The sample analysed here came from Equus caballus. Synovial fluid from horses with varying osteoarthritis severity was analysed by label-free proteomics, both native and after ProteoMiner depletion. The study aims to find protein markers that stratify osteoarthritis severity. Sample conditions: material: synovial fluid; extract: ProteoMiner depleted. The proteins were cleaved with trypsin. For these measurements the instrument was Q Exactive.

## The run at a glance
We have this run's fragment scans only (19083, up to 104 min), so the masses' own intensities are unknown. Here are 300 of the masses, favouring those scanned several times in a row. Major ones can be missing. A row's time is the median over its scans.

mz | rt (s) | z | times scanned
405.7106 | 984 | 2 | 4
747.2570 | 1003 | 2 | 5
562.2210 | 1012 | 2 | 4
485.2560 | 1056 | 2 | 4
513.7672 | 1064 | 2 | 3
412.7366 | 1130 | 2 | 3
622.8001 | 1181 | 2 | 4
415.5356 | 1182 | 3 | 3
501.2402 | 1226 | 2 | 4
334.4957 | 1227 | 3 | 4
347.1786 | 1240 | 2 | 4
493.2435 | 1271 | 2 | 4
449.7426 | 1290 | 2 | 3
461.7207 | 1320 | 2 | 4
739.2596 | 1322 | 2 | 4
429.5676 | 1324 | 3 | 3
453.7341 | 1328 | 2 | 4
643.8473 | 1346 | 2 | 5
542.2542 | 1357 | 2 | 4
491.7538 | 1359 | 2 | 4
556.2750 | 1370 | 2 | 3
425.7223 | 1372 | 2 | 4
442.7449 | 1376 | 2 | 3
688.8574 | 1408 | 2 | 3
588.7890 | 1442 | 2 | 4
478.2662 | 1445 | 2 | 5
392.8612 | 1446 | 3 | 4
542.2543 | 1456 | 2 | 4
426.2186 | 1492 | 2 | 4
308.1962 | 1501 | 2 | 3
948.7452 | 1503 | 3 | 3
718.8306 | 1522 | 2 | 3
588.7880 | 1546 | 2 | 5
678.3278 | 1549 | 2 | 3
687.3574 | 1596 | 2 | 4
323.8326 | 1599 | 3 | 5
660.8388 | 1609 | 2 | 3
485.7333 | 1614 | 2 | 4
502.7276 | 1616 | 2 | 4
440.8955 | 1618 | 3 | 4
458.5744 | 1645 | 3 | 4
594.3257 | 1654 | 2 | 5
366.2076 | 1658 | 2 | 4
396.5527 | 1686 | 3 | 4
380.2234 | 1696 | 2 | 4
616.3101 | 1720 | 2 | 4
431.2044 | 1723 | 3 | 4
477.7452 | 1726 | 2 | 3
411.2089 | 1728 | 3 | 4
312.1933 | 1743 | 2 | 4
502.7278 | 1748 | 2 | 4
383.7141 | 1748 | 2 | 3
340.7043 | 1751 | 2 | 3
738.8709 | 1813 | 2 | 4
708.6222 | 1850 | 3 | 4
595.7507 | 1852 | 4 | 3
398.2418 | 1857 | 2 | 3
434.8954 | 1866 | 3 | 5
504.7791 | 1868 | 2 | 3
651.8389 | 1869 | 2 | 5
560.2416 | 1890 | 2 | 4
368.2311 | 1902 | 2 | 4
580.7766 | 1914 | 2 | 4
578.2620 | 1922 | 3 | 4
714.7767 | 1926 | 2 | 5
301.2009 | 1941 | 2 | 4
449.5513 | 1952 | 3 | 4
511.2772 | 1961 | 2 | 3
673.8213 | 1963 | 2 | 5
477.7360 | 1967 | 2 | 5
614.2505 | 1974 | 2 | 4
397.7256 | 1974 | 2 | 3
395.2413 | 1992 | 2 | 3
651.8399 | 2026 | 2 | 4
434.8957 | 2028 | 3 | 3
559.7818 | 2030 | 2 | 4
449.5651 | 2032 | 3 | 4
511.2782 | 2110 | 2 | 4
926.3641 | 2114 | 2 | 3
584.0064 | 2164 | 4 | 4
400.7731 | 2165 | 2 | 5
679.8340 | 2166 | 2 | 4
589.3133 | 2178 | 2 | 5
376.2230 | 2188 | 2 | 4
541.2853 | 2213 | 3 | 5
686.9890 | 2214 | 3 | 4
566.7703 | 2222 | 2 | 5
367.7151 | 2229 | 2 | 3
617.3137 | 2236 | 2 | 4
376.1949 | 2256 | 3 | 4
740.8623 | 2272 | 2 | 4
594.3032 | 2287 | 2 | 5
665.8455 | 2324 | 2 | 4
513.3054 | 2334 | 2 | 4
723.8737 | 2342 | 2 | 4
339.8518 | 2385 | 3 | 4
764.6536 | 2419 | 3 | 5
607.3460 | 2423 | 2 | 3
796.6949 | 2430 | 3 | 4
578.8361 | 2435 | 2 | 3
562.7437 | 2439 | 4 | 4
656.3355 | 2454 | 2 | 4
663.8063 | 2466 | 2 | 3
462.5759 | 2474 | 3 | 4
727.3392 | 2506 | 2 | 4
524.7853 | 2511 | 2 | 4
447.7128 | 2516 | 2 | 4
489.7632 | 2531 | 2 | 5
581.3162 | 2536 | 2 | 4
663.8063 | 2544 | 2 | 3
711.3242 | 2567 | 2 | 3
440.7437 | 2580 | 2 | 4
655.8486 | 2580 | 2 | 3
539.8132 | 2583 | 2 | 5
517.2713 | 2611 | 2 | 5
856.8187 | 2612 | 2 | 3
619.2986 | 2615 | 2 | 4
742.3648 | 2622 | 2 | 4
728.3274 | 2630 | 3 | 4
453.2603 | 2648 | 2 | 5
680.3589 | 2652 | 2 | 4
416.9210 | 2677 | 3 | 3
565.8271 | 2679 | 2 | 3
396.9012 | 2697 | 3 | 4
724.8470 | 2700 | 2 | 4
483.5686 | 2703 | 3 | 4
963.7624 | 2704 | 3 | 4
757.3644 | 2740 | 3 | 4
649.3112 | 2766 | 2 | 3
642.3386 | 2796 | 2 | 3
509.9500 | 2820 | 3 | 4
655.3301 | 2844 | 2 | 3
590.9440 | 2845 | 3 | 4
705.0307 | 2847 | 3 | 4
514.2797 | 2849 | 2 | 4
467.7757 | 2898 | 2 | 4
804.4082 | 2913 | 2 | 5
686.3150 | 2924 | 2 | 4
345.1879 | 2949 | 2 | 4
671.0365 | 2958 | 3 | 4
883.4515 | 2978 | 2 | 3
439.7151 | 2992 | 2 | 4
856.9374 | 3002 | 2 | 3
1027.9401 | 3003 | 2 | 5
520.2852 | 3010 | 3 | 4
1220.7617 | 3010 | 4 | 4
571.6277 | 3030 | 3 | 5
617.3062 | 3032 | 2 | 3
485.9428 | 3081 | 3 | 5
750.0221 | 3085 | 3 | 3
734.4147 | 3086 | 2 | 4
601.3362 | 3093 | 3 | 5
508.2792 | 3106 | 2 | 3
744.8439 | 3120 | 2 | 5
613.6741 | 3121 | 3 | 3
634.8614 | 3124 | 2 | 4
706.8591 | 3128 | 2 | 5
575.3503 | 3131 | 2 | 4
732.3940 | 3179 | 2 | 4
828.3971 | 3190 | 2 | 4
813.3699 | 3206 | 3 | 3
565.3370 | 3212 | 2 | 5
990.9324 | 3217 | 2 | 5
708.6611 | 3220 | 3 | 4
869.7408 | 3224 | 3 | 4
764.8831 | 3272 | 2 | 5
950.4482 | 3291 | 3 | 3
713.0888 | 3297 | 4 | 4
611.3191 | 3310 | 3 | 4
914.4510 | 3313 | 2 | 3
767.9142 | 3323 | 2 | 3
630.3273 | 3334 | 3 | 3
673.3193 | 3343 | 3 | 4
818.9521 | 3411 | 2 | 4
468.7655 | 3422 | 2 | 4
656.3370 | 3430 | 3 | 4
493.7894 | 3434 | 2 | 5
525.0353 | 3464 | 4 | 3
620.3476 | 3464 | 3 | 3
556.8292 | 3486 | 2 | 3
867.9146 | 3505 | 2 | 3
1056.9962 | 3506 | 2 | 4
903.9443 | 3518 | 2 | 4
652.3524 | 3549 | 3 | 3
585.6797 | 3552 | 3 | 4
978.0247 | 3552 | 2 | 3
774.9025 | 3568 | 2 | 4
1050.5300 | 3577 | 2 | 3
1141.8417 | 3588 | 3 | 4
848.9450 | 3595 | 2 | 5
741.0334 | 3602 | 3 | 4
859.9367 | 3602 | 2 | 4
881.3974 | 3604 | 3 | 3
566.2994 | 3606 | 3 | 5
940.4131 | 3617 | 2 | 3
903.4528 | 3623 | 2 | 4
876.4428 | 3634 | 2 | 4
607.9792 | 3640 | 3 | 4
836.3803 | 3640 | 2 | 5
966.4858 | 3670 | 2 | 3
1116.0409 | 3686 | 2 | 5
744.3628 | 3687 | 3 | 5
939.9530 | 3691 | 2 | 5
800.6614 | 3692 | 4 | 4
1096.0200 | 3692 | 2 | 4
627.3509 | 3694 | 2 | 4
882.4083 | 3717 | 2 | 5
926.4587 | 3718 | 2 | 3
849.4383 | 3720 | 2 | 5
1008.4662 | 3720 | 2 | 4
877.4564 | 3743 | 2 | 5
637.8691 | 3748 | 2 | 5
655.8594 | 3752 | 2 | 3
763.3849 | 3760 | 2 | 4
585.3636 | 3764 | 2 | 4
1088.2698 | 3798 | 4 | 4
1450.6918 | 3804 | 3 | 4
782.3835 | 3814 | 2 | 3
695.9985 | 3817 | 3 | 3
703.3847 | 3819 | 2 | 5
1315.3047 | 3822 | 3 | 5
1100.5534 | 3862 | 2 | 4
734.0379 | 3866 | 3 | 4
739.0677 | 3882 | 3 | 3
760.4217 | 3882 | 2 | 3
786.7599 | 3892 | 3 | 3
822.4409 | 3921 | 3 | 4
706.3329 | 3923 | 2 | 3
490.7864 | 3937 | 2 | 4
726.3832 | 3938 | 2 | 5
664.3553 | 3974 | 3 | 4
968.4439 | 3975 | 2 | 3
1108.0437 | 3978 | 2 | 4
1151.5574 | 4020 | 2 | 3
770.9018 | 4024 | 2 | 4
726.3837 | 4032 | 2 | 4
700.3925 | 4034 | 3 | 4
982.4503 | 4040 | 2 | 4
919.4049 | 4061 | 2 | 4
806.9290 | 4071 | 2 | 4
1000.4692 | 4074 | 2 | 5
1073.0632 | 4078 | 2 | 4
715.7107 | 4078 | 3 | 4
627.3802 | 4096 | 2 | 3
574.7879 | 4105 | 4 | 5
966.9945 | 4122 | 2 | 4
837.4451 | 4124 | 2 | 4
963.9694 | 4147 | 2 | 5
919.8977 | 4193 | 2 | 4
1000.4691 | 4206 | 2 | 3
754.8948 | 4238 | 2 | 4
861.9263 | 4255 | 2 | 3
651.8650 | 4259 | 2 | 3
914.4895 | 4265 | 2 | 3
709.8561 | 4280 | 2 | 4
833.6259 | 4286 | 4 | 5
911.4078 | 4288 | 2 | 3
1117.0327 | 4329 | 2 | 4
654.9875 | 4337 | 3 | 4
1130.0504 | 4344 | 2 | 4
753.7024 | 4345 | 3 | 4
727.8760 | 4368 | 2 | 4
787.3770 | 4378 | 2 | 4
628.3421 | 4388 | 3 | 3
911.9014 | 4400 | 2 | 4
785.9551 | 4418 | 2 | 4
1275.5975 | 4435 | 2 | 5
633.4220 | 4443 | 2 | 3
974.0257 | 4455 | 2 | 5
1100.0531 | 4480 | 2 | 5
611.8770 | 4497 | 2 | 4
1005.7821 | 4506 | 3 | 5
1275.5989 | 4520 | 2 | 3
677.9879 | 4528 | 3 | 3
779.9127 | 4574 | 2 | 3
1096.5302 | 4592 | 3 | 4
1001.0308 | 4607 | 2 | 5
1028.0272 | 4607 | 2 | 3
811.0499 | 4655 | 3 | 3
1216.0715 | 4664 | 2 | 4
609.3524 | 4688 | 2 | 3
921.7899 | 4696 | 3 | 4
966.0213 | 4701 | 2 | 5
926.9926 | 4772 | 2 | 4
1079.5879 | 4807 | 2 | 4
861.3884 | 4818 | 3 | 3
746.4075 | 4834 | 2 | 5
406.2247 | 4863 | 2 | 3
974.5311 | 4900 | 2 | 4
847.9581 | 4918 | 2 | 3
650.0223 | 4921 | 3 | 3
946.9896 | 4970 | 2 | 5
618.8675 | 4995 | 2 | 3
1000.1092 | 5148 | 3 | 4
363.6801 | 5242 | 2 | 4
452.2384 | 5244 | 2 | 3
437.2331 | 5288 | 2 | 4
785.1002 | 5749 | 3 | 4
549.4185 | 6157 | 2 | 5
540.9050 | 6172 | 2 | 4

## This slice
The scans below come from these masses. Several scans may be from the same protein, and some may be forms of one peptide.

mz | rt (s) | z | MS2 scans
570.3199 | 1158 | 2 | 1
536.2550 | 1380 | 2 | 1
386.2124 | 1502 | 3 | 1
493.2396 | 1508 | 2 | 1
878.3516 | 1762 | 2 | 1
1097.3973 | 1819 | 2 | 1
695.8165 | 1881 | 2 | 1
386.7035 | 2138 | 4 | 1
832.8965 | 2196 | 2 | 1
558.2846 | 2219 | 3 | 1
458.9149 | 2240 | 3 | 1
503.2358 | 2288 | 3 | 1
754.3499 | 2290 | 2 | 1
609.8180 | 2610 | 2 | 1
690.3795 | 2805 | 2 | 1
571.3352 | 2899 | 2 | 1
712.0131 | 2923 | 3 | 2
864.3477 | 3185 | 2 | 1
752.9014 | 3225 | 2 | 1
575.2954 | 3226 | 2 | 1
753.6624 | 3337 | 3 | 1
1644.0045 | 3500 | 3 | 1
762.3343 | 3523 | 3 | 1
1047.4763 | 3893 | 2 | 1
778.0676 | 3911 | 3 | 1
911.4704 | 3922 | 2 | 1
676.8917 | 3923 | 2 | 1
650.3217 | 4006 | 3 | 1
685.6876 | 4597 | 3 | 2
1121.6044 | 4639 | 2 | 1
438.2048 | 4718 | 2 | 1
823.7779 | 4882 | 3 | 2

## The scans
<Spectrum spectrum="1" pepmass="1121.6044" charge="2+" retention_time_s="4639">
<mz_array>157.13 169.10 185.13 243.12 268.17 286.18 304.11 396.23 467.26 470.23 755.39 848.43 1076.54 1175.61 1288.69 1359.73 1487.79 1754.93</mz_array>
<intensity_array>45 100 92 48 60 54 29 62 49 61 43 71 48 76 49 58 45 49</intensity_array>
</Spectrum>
Fragment ions:
internal PA 169.10
b2 185.13
y11 1175.61
y8 848.43
internal PAVQ 396.23
b5-H2O 470.23
b3-H2O 268.17
y13 1359.73
b3 286.18
y12 1288.69
y17 1754.93
internal PAVQA 467.26
y10 1076.54
y14 1487.79
a2 157.13
b8 755.39
internal TSD 304.11
Suggested sequence: ALTSDPAVQAIVLDTASDVLDK (90%)

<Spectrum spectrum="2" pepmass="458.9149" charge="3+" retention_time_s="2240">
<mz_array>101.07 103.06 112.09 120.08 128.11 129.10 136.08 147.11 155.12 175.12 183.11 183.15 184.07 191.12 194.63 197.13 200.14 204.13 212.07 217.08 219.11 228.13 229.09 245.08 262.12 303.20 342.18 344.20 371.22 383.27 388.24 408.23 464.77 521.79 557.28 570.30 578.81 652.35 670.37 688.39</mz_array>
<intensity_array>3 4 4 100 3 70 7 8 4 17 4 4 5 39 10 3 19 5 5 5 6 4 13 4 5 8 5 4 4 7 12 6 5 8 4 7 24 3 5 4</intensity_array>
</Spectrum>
Fragment ions:
immonium F 120.08
a2 191.12
y10^2+ 578.81
internal NL-CO 200.14
y1 175.12
internal NN 229.09
y3 388.24
y3^2+ 194.63
y9^2+ 521.79
y10-NH3^2+ 570.30
y7^2+ 408.23
b2 219.11
internal NNL 342.18
internal FN 262.12
y8^2+ 464.77
y6-NH3 670.37
y5-NH3 557.28
y6^2+ 344.20
immonium R-NH3 112.09
internal NL 228.13
y3-NH3 371.22
y11^2+ 652.35
immonium Q 101.07
Suggested sequence: AFNNLQLADGRR (99%)

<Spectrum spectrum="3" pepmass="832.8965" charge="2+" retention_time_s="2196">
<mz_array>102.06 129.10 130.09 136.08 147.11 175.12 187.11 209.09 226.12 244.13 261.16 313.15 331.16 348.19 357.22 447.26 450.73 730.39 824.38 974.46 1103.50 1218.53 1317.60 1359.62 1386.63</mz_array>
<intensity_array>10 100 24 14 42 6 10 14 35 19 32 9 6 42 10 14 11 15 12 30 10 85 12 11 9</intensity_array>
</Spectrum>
Fragment ions:
y1-H2O 129.10
b10 1218.53
y3 348.19
y1 147.11
y2 261.16
b8 974.46
y1-NH3 130.09
y2-NH3 244.13
b6 730.39
y4 447.26
precursor-NH3^2+ 824.38
b11 1317.60
b3 357.22
immonium E 102.06
internal VS 187.11
b9 1103.50
b12-H2O 1386.63
y3-NH3 331.16
Suggested sequence: RISPFEEDEDVSNK (99%)

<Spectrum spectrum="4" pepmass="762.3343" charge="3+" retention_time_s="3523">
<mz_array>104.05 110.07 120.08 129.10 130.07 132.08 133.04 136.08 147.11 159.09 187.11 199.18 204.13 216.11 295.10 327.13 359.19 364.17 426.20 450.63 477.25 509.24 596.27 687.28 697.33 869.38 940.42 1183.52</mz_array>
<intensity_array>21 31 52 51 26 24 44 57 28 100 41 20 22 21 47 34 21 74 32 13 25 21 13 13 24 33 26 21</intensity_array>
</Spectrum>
Fragment ions:
immonium W 159.09
y3 364.17
immonium Y 136.08
y1-H2O 129.10
immonium C(cam) 133.04
y2-NH3 187.11
b3 327.13
y8 869.38
b4 426.20
y1 147.11
y9 940.42
y4 477.25
y6 697.33
y2 204.13
y11 1183.52
b5-H2O 509.24
b6 687.28
Suggested sequence: [+26.0157]-QGDVTC[+57.0215]VC[+57.0215]GVGWAGDGYIC[+57.0215]GK (90%)

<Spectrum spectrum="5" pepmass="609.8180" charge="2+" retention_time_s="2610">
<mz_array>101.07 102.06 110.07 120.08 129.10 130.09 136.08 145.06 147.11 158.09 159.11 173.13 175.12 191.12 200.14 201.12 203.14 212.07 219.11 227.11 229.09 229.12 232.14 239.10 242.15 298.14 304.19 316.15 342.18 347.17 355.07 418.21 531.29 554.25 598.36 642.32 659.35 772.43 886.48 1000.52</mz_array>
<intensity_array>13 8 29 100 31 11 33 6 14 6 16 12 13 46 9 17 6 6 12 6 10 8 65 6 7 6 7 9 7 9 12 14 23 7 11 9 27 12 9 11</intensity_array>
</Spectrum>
Compared with scan 2, the neutral mass is about 156.10 Da lighter. The peaks in common include scan 2's b2 and y1. Shifted by that mass: scan 2's y3 to 232.14 (y2 here).
Fragment ions:
immonium F 120.08
y2 232.14
a2 191.12
y6 659.35
y5 531.29
y4 418.21
immonium Q 101.07
y1 175.12
y7 772.43
b2 219.11
y9 1000.52
internal NN 229.09
y8 886.48
y3 347.17
y6-NH3 642.32
internal NNL 342.18
internal LQ 242.15
y1-NH3 158.09
Suggested sequence: AFNNLQLADGR (99%)

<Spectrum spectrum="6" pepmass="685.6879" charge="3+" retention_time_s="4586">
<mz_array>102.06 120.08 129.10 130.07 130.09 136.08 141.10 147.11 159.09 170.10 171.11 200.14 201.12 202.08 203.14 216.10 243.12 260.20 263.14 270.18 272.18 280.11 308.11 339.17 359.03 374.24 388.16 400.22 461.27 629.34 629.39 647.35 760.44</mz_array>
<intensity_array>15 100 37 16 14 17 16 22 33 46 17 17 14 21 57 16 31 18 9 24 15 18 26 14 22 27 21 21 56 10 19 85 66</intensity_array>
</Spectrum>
Fragment ions:
immonium F 120.08
y5 647.35
y6 760.44
y4 461.27
y1-H2O 129.10
immonium W 159.09
y3 374.24
internal FC[+57.0215] 308.11
b3 270.18
y1 147.11
internal SN 202.08
internal WSN 388.16
y2 260.20
internal FC[+57.0215]-CO 280.11
b2 171.11
internal SQ 216.10
immonium E 102.06
y1-NH3 130.09
y5-H2O 629.34
Suggested sequence: LGVFC[+57.0215]FSQENIIWSNLK (99%)

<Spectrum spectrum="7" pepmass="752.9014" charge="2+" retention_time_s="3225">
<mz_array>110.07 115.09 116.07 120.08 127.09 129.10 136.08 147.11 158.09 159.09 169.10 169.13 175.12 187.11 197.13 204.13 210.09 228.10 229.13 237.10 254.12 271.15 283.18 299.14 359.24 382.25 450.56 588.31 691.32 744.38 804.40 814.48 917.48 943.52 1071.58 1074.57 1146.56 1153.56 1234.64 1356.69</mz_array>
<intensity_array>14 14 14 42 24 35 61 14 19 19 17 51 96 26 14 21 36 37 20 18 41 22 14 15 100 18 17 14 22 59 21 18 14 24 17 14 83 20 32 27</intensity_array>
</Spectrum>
Fragment ions:
y3 359.24
y1 175.12
b9 1146.56
immonium Y 136.08
precursor-NH3^2+ 744.38
b2-NH3 254.12
y10 1234.64
y8 943.52
b5 691.32
b2 271.15
b6 804.40
y2-NH3 229.13
y1-NH3 158.09
y7 814.48
y9 1071.58
b7 917.48
y5 588.31
Suggested sequence: NRYQELINDIAR (99%)

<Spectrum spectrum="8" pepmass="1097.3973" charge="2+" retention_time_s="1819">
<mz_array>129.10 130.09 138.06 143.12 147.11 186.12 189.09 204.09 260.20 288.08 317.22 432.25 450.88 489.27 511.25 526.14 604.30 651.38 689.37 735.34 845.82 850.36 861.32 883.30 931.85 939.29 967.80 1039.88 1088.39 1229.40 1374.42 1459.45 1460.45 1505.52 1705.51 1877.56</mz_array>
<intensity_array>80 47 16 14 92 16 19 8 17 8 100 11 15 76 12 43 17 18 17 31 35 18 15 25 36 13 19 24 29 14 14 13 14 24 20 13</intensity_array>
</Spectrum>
Fragment ions:
y3 317.22
y1 147.11
y1-H2O 129.10
y5 489.27
y1-NH3 130.09
y18^2+ 931.85
y16^2+ 845.82
y7 735.34
precursor-H2O^2+ 1088.39
b9 883.30
y14 1505.52
y20^2+ 1039.88
a2 189.09
b19^2+ 967.80
y8 850.36
y2 260.20
y6 604.30
internal GK 186.12
b14 isotope 1460.45
b12 1229.40
b14 1459.45
b18 1877.56
b18^2+ 939.29
y4 432.25
internal DGD 288.08
Suggested sequence: DTDGDGKGDAC[+57.0215]DDDMDGDGIK, carrying a sodium ion in place of a proton (+21.982 Da) at an undetermined site (90%)

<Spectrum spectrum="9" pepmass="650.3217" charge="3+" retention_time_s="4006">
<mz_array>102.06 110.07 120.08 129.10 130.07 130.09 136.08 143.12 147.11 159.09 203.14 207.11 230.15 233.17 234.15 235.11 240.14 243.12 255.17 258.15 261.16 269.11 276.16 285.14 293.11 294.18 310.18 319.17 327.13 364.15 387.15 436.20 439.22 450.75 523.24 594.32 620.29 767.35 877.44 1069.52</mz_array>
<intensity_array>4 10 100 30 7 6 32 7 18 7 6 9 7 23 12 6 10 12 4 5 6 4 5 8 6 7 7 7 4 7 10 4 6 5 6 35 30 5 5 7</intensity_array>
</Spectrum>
Fragment ions:
immonium F 120.08
y1-H2O 129.10
y6 620.29
a2 233.17
y1 147.11
y2 234.15
internal PSSD 387.15
immonium H 110.07
b8 1069.52
immonium W 159.09
y5 523.24
b2 261.16
y1-NH3 130.09
y7 767.35
immonium E 102.06
y4 436.20
Suggested sequence: FLLDHQWELFPSSDSK (99%)

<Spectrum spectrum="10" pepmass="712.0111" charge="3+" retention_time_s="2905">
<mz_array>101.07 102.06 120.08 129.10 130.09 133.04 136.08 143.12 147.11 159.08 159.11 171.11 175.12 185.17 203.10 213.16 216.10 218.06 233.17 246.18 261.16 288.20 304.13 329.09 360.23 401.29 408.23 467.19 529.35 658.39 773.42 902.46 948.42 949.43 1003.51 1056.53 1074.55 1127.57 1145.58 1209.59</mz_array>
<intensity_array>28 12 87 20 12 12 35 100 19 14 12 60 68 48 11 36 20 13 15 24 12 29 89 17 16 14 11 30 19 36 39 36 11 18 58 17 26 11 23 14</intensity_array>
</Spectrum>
Fragment ions:
a2 143.12
y1 175.12
b2 171.11
y8 1003.51
y6 773.42
y7 902.46
y5 658.39
y2 288.20
immonium Q 101.07
y9 1074.55
y10 1145.58
internal SQ 216.10
y4 529.35
y9-H2O 1056.53
internal SA 159.08
y3 401.29
internal GC[+57.0215] 218.06
immonium E 102.06
immonium C(cam) 133.04
y10-H2O 1127.57
Suggested sequence: AVEGC[+57.0215]VSASQAATEDEQLLR (99%)

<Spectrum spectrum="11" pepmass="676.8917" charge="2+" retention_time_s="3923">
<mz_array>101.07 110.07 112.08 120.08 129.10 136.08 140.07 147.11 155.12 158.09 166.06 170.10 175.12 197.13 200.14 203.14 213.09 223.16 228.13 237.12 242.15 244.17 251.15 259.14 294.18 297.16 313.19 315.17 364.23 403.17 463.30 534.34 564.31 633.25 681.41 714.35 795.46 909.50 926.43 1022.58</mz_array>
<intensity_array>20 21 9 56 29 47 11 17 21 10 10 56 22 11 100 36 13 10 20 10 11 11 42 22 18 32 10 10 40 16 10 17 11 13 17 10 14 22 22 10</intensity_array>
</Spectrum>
Fragment ions:
immonium F 120.08
b2 251.15
b3 364.23
y2 203.14
b8 909.50
immonium H 110.07
immonium Q 101.07
b5 534.34
b6 681.41
b7 795.46
b9 1022.58
a2 223.16
y3-H2O 313.19
b4 463.30
Suggested sequence: IHLVAFNNLQLA (99%)

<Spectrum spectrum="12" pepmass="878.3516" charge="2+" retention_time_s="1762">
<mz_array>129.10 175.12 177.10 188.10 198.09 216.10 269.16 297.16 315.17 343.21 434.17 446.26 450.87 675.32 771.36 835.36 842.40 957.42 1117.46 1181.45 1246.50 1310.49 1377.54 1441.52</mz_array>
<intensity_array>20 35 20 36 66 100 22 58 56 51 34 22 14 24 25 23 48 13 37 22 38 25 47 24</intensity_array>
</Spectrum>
Fragment ions:
b2 216.10
b2-H2O 198.09
b3-H2O 297.16
b3 315.17
y3 343.21
y8-CH4SO 842.40
y12-CH4SO 1377.54
y11-CH4SO 1246.50
y10-CH4SO 1117.46
a2 188.10
y1 175.12
y11 1310.49
y7-CH4SO 771.36
y6 675.32
y12 1441.52
y7 835.36
y10 1181.45
y9-CH4SO 957.42
Suggested sequence: NTVMEC[+57.0215]DAC[+57.0215]GM[+15.9949]QPAR (99%)

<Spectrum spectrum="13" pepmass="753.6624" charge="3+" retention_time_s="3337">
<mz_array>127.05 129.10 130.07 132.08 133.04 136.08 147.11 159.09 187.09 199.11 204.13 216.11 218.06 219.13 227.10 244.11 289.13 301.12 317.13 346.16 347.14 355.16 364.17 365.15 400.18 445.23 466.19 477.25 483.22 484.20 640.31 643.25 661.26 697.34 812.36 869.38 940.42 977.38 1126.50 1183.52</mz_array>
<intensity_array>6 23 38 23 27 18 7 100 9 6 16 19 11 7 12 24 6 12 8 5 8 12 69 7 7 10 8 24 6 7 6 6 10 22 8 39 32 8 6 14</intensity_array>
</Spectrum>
Relative to scan 4, this peptide measures about 26.02 Da lighter. Shared peaks include that scan's y1, y2, y3, y4, y6, y8, y9 and y11. Moved by the same mass: that scan's b3 to 301.12, b4 to 400.18, b6 to 661.26.
Fragment ions:
immonium W 159.09
y3 364.17
y8 869.38
y9 940.42
immonium C(cam) 133.04
internal GW 244.11
y4 477.25
y1-H2O 129.10
y6 697.34
internal GW-CO 216.11
immonium Y 136.08
y2 204.13
y11 1183.52
b3 301.12
internal C[+57.0215]G 218.06
b6 661.26
internal VC[+57.0215]G 317.13
y3-NH3 347.14
y7 812.36
b9 977.38
y1 147.11
b4 400.18
b5-NH3 484.20
b6-H2O 643.25
b5-H2O 483.22
y5 640.31
y10 1126.50
y3-H2O 346.16
Suggested sequence: QGDVTC[+57.0215]VC[+57.0215]GVGWAGDGYIC[+57.0215]GK (99%)

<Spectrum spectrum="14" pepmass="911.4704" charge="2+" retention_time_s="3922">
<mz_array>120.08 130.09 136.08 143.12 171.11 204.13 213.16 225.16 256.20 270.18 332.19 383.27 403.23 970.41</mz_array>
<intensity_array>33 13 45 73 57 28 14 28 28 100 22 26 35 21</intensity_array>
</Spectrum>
Fragment ions:
b3 270.18
a2 143.12
b2 171.11
immonium Y 136.08
y4 403.23
y2 204.13
b4 383.27
y3 332.19
y9 970.41
internal LV 213.16
y1-NH3 130.09
Suggested sequence: GLVLLDLQSYDSDAQGK (90%)

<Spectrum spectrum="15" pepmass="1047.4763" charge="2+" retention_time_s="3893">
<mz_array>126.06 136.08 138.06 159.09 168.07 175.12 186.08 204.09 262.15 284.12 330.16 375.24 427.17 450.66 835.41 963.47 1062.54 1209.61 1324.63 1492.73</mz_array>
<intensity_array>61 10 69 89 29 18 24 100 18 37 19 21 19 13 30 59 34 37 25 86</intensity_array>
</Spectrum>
Fragment ions:
immonium W 159.09
y13 1492.73
y8 963.47
internal PAD 284.12
y10 1209.61
y9 1062.54
y7 835.41
y11 1324.63
y3 375.24
y1 175.12
y2 262.15
Suggested sequence: GGGWDEPADFVQNSMQLSR (99%)

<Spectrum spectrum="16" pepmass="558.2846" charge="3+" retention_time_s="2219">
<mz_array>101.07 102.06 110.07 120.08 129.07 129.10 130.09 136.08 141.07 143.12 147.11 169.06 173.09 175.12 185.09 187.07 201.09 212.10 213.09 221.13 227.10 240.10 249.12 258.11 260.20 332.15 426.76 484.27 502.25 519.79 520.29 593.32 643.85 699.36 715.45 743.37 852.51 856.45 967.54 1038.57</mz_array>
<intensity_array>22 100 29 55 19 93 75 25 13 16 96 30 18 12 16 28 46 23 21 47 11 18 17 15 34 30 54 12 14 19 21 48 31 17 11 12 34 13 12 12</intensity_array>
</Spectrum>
Fragment ions:
a1 102.06
y1 147.11
y1-H2O 129.10
y1-NH3 130.09
immonium F 120.08
y7^2+ 426.76
y10^2+ 593.32
internal TF-CO 221.13
internal AE 201.09
y2 260.20
y7 852.51
y11^2+ 643.85
b2-H2O 169.06
immonium H 110.07
b2 187.07
internal GA-CO 101.07
y9^2+ isotope 520.29
y9^2+ 519.79
internal GA 129.07
b3-H2O 240.10
internal AE-CO 173.09
y12-H2O^2+ 699.36
internal TF 249.12
b3 258.11
y8 967.54
y8^2+ 484.27
y9 1038.57
y6 715.45
Suggested sequence: EGAETFADHREGILK (99%)

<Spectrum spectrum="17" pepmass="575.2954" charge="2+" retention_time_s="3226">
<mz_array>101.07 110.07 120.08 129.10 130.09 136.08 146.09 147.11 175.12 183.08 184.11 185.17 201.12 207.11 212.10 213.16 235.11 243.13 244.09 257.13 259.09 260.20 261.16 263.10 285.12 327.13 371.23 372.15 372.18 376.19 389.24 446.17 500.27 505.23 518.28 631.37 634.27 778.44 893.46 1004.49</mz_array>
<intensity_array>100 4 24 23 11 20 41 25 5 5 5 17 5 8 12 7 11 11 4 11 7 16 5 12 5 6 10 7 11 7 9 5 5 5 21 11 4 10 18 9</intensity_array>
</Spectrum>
Fragment ions:
a1 101.07
y1 147.11
immonium F 120.08
y1-H2O 129.10
y4 518.28
y7 893.46
y2 260.20
internal DF 263.10
internal LE 243.13
y1-NH3 130.09
b2 257.13
internal LEE 372.18
y5 631.37
internal DF-CO 235.11
y6 778.44
y3-H2O 371.23
y8-NH3 1004.49
y3 389.24
internal EE 259.09
internal DFL 376.19
b3 372.15
y4-H2O 500.27
internal FL 261.16
internal DFLE 505.23
internal QD 244.09
Suggested sequence: [+57.0215]-AQDFLEELK (75%); or anything else (25%)

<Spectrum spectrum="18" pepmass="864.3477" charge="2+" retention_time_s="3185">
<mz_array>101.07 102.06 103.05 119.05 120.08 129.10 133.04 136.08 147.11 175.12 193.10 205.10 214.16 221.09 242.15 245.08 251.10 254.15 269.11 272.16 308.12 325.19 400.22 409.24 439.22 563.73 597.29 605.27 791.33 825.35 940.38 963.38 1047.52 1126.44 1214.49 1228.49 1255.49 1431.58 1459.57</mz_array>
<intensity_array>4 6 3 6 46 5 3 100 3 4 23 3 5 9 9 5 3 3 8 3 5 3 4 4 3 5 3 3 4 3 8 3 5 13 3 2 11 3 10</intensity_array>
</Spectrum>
Fragment ions:
immonium Y 136.08
immonium F 120.08
a2 193.10
b10 1126.44
b11 1255.49
b13 1459.57
b2 221.09
b8 940.38
y2 269.11
immonium E 102.06
b10^2+ 563.73
a3 308.12
internal DE 245.08
a13 1431.58
b7 825.35
y2-H2O 251.10
internal FG 205.10
Suggested sequence: YGDFRADDADEFGYS (90%)

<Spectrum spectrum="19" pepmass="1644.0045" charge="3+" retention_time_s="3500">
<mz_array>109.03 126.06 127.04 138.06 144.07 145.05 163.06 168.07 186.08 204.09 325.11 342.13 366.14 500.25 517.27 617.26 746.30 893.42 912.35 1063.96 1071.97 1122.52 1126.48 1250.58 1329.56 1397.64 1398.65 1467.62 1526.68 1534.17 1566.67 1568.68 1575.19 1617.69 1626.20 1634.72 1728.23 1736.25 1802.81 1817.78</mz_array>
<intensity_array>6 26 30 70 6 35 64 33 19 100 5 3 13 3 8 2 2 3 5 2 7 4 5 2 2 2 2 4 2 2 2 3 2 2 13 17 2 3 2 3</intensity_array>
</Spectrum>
Fragment ions:
HexNAc oxonium 204.09
HexNAc fragment oxonium 138.06
HexNAc-2H2O oxonium 168.07
HexNAc-H2O oxonium 186.08
Y1^2+ 1634.72
HexHexNAc oxonium 366.14
y4 517.27
y17^2+ 1071.97
HexNAc fragment oxonium 144.07
y9 1122.52
y7 893.42
y4-NH3 500.25
internal PED 342.13
Y2^2+ 1736.25
internal PEDFQE 746.30
y10 1250.58
y11 isotope 1398.65
internal PEDFQ 617.26
y11 1397.64
y12 1526.68
Suggested sequence: YRC[+57.0215]N[+1864.6342]DTIPEDFQEFQTQNFDRLDN (90%)

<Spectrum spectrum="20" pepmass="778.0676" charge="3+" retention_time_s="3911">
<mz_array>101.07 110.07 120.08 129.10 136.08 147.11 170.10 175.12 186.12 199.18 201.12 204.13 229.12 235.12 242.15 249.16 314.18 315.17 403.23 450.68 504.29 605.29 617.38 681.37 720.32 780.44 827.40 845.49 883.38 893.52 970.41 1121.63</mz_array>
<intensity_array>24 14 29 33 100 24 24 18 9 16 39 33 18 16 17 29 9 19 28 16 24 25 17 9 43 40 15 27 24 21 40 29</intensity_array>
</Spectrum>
Relative to scan 14, the neutral mass is about 510.25 Da heavier. Shared peaks include that scan's y2, y4 and y9. Shifted by that mass: scan 14's b2 to 681.37 (b6 here), b3 to 780.44 (b7 here), b4 to 893.52 (b8 here).
Fragment ions:
immonium Y 136.08
y7 720.32
y9 970.41
b7 780.44
internal LD-CO 201.12
y1-H2O 129.10
y2 204.13
b10 1121.63
a2 249.16
y4 403.23
y6 605.29
internal PHGLV 504.29
immonium Q 101.07
y1 147.11
y8 883.38
b8 893.52
y3-NH3 315.17
internal LD 229.12
internal LQ 242.15
internal PHGLVL 617.38
internal PH 235.12
immonium H 110.07
y2-H2O 186.12
y3-H2O 314.18
b6 681.37
Suggested sequence: IYPHGLVLLDLQSYDSDAQGK (99%)

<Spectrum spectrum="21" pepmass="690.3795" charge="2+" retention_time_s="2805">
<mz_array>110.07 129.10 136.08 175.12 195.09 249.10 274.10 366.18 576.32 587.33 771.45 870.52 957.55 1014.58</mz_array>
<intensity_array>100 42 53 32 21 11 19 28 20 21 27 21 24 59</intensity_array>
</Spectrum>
Fragment ions:
immonium H 110.07
y10 1014.58
y1 175.12
b3 366.18
y7 771.45
y9 957.55
y8 870.52
y5 587.33
internal HG 195.09
y11^2+ 576.32
Suggested sequence: VEHGSVALPAIMR (99%)

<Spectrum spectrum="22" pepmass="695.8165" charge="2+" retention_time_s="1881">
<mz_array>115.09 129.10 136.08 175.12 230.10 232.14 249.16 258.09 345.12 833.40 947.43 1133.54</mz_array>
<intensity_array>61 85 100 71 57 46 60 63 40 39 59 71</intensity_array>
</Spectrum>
Fragment ions:
y10 1133.54
y1 175.12
b2 258.09
y8 947.43
a2 230.10
y2 232.14
b3 345.12
y7 833.40
Suggested sequence: PC[+57.0215]SVNAQC[+57.0215]IEGR (99%)

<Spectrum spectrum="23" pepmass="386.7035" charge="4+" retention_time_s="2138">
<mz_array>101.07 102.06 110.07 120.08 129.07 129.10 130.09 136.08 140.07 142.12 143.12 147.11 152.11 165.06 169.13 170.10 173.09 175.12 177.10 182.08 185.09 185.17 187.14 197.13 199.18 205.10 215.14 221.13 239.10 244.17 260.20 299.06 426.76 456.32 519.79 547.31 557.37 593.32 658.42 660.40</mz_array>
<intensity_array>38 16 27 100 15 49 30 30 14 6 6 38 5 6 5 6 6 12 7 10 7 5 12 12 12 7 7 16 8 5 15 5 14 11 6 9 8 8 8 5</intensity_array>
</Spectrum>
Compared with scan 16, this peptide measures about 129.05 Da lighter. The peaks in common include scan 16's y1, y2, y7^2+, y9^2+ and y10^2+. Shifted by that mass: scan 16's b3 to 129.07 (b2 here).
Fragment ions:
immonium F 120.08
y1-H2O 129.10
y1 147.11
a2 101.07
y1-NH3 130.09
immonium H 110.07
immonium E 102.06
b2 129.07
y2 260.20
y7^2+ 426.76
y3^2+ 187.14
y10^2+ 593.32
y9^2+ 519.79
Suggested sequence: GAETFADHREGILK (99%)

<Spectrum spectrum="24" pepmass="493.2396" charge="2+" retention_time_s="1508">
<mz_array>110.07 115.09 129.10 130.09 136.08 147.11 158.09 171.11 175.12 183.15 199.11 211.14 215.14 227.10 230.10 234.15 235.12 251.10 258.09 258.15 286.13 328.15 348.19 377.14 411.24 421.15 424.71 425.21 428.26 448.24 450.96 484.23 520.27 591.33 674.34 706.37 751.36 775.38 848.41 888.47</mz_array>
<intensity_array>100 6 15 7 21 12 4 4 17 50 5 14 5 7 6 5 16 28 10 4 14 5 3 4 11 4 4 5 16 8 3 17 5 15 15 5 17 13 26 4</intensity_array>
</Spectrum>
Fragment ions:
immonium H 110.07
y7 848.41
immonium Y 136.08
y6 751.36
precursor-H2O^2+ 484.23
y1 175.12
y4 428.26
b2 235.12
y5 591.33
y4-NH3 411.24
internal PC[+57.0215] 258.09
internal PC[+57.0215]-CO 230.10
internal PC[+57.0215]Y 421.15
y1-NH3 158.09
b3-H2O 377.14
y7^2+ 424.71
Suggested sequence: HPC[+57.0215]YPGVR (99%)

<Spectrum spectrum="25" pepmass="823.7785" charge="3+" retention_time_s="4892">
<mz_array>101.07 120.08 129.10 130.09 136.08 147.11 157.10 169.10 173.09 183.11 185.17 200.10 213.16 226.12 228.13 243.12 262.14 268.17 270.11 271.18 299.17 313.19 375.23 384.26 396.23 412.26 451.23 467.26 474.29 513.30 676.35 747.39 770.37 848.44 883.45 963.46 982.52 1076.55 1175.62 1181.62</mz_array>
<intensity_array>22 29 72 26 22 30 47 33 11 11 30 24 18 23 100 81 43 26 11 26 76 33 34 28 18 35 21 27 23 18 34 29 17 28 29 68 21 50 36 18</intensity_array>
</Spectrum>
Relative to scan 1, the neutral mass is about 227.12 Da heavier. Shared peaks include scan 1's y8, y10 and y11. Moved by the same mass: that scan's b2 to 412.26 (b5 here), b3 to 513.30 (b6 here), b8 to 982.52 (b11 here).
Fragment ions:
b3 228.13
b4 299.17
a2 129.10
y9 963.46
y10 1076.55
b2 157.10
y2 262.14
y11 1175.62
b5 412.26
y6 676.35
y3 375.23
internal QAI 313.19
internal PA 169.10
y1 147.11
internal IV-CO 185.17
y7 747.39
b10 883.45
y8 848.44
a5 384.26
internal PAVQA 467.26
y1-NH3 130.09
a4 271.18
internal PAV 268.17
internal QA 200.10
y4 474.29
immonium Q 101.07
b11 982.52
internal PAVQ 396.23
internal IV 213.16
b13 1181.62
b6 513.30
internal TA 173.09
Suggested sequence: GVAALTSDPAVQAIVLDTASDVLDK (99%)

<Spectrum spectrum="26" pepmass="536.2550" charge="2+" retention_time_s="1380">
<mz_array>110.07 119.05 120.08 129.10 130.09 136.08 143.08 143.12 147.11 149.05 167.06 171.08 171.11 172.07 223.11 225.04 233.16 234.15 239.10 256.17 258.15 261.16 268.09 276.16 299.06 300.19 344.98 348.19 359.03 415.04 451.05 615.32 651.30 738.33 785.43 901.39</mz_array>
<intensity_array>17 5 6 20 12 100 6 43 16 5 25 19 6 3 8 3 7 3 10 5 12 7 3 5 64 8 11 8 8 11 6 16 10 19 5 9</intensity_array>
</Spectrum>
Fragment ions:
immonium Y 136.08
a2 143.12
y1-H2O 129.10
y7 738.33
y1 147.11
y1-NH3 130.09
y6 651.30
y8 901.39
y3 348.19
b2 171.11
y2 234.15
Suggested sequence: GLYSSTDNSK (99%)

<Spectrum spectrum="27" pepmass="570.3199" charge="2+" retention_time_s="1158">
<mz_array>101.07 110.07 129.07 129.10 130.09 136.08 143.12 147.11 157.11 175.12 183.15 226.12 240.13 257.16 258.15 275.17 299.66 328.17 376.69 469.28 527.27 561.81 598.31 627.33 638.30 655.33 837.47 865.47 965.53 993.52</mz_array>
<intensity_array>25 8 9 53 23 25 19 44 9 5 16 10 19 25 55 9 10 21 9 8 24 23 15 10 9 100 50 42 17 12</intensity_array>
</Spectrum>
Fragment ions:
b7 655.33
y2-NH3 258.15
y1-H2O 129.10
a9 837.47
y1 147.11
b9 865.47
y2-H2O 257.16
immonium Q 101.07
b5 527.27
y1-NH3 130.09
precursor-NH3^2+ 561.81
b7^2+ 328.17
a10 965.53
b6 598.31
b10 993.52
b6^2+ 299.66
a7 627.33
internal AGP 226.12
y2 275.17
b8^2+ 376.69
b7-NH3 638.30
internal AG 129.07
Suggested sequence: RQGGQAGPLQK (99%)

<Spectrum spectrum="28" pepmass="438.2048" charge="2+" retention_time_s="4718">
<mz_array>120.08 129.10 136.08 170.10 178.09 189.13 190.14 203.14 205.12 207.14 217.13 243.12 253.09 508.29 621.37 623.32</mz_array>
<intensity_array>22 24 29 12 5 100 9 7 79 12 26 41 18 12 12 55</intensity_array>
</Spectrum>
Fragment ions: none made
Suggested sequence: unassigned

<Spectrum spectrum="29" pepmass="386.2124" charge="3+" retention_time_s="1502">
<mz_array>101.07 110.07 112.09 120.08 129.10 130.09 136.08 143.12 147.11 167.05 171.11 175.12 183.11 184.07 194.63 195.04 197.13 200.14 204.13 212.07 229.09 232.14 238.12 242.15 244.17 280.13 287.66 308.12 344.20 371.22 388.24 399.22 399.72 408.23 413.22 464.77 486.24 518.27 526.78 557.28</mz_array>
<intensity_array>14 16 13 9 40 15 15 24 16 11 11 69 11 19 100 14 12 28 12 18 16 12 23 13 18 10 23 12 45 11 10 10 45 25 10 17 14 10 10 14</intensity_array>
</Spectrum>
Relative to scan 2, this peptide measures about 218.11 Da lighter. The peaks in common include that scan's y1, y3, y3^2+, y6^2+, y7^2+ and y8^2+.
Fragment ions:
y3^2+ 194.63
y1 175.12
y7-NH3^2+ 399.72
y6^2+ 344.20
y7^2+ 408.23
y5^2+ 287.66
b2-NH3 212.07
y8^2+ 464.77
b2 229.09
y4-NH3 486.24
y5-NH3 557.28
immonium Q 101.07
internal LQ 242.15
immonium R-NH3 112.09
y3-NH3 371.22
y7-H2O^2+ 399.22
y3 388.24
Suggested sequence: NNLQLADGRR (99%)

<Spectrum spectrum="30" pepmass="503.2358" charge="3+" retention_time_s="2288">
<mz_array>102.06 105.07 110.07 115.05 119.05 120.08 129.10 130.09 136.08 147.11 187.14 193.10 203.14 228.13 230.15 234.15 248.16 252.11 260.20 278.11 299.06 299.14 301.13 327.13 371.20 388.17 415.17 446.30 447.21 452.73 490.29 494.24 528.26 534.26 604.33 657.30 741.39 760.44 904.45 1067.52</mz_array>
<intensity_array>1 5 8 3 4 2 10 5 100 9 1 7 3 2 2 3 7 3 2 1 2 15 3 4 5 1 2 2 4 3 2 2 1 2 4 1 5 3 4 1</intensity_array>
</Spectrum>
Fragment ions:
immonium Y 136.08
internal YY-CO 299.14
y1-H2O 129.10
y1 147.11
immonium H 110.07
y2 248.16
y1-NH3 130.09
y6^2+ 371.20
y6 741.39
y5 604.33
internal YY 327.13
y7 904.45
internal YH 301.13
b2 115.05
internal HN 252.11
y7^2+ 452.73
y2-H2O 230.15
internal YHN 415.17
internal HNLE 494.24
y8^2+ 534.26
y4 490.29
internal NL 228.13
internal YHNL 528.26
immonium E 102.06
b3 278.11
y8 1067.52
Suggested sequence: GGYYYYHNLETK (99%)

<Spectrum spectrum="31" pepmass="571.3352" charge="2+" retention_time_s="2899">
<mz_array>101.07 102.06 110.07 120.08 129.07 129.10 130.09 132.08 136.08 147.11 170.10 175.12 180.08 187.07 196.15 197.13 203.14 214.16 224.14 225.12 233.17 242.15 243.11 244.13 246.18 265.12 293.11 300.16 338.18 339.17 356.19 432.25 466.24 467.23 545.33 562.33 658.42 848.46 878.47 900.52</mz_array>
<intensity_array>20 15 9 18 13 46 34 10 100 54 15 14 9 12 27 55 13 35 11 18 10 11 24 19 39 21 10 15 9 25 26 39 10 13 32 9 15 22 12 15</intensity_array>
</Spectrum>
Fragment ions:
y1 147.11
y1-H2O 129.10
y2 246.18
y4 432.25
a2 214.16
y1-NH3 130.09
y5 545.33
b3 356.19
b3-NH3 339.17
internal NQ 243.11
a1 101.07
b2-NH3 225.12
internal LGE 300.16
y6 658.42
y8 900.52
immonium E 102.06
b4-NH3 467.23
b8-H2O 878.47
internal GE 187.07
b2-H2O 224.14
b2 242.15
b4-H2O 466.24
b3-H2O 338.18
precursor-H2O^2+ 562.33
Suggested sequence: QLNQLLGEVK (99%)

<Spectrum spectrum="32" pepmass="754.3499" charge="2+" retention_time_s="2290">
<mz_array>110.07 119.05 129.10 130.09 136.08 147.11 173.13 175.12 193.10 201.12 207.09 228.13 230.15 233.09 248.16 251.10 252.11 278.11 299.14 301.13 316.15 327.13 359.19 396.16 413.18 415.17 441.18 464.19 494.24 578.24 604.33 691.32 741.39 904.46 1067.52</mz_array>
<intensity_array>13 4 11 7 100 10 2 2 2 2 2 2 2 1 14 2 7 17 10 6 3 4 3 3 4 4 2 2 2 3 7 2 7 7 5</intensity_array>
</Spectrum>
Same neutral mass as scan 30, at another charge and at about the same time. The peaks in common include scan 30's b3, y1, y2, y5, y6, y7 and y8.
Fragment ions:
immonium Y 136.08
b3 278.11
y2 248.16
immonium H 110.07
y1-H2O 129.10
y1 147.11
internal YY-CO 299.14
y1-NH3 130.09
y5 604.33
y6 741.39
y7 904.46
internal HN 252.11
internal YH 301.13
y8 1067.52
internal YY 327.13
internal YHN 415.17
a4 413.18
y3-H2O 359.19
internal YYHN 578.24
b4 441.18
internal YYH 464.19
internal HNLE 494.24
internal NL 228.13
y2-H2O 230.15
Suggested sequence: GGYYYYHNLETK (99%)

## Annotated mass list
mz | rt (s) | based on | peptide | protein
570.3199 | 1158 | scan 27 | RQGGQAGPLQK | IQGAP1
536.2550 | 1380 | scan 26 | GLYSSTDNSK | THBS4
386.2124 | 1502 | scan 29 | NNLQLADGRR | THBS4
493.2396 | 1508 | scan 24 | HPC[+57.0215]YPGVR | THBS4
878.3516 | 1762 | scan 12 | NTVMEC[+57.0215]DAC[+57.0215]GM[+15.9949]QPAR | COMP
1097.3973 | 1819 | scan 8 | DTDGDGKGDAC[+57.0215]DDDMDGDGIK + a sodium ion in place of a proton (+21.982 Da) (site open) | THBS4
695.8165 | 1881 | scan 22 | PC[+57.0215]SVNAQC[+57.0215]IEGR | THBS4
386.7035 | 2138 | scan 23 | GAETFADHREGILK | TLN1
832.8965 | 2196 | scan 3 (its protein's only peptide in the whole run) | RISPFEEDEDVSNK | SDC4 (rests on one peptide)
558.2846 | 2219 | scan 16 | EGAETFADHREGILK | TLN1
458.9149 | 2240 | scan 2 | AFNNLQLADGRR | THBS4
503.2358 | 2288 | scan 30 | GGYYYYHNLETK | IQGAP1
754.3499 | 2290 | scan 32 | GGYYYYHNLETK | IQGAP1
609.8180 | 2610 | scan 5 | AFNNLQLADGR | THBS4
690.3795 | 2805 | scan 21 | VEHGSVALPAIMR | TLN1
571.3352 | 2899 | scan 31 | QLNQLLGEVK | THBS4
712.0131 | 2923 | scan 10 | AVEGC[+57.0215]VSASQAATEDEQLLR | TLN1
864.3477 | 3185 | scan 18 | YGDFRADDADEFGYS | SND1
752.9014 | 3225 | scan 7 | NRYQELINDIAR | IQGAP1
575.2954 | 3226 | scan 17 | [+57.0215]-AQDFLEELK (uncertain) | THBS4, if the peptide is right
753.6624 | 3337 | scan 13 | QGDVTC[+57.0215]VC[+57.0215]GVGWAGDGYIC[+57.0215]GK | THBS4
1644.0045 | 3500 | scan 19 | YRC[+57.0215]N[+1864.6342]DTIPEDFQEFQTQNFDRLDN | THBS4
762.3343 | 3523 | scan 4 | [+26.0157]-QGDVTC[+57.0215]VC[+57.0215]GVGWAGDGYIC[+57.0215]GK | THBS4
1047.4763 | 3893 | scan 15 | GGGWDEPADFVQNSMQLSR | IQGAP1
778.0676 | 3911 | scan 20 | IYPHGLVLLDLQSYDSDAQGK | SMS
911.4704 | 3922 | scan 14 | GLVLLDLQSYDSDAQGK | SMS
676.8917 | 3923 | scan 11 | IHLVAFNNLQLA | THBS4
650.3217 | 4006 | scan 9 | FLLDHQWELFPSSDSK | ARHGAP1
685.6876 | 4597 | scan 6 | LGVFC[+57.0215]FSQENIIWSNLK | THBS4
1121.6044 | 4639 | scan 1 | ALTSDPAVQAIVLDTASDVLDK | TLN1
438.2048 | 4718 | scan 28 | unknown | -
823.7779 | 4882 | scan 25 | GVAALTSDPAVQAIVLDTASDVLDK | TLN1

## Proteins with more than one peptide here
- Scans 1, 10, 16, 21, 23 and 25: 6 peptides of Talin 1 (TLN1, A0A9L0T6A2). These scans cover residues 442-454, 746-765, 1137-1161 and 2007-2021 of its 2644 residues.
- Scans 2, 4, 5, 6, 8, 11, 13, 19, 22, 24, 26, 29 and 31: 12 peptides of Thrombospondin-4 (THBS4, F7E0P3). These scans cover residues 76-85, 109-124, 229-238, 333-340, 431-463, 556-576 and 921-961 of its 961 residues. Scan 17 may belong here too.
- Scans 7, 15, 27, 30 and 32: 4 peptides of Ras GTPase-activating-like protein IQGAP1 (IQGAP1, A0A3Q2HXB2). These scans cover residues 550-560, 884-914 and 1668-1679 of its 1849 residues.
- Scans 14 and 20: 2 peptides of Spermine synthase (SMS, A0A9L0R8D9). These scans cover residues 75-95 of its 377 residues.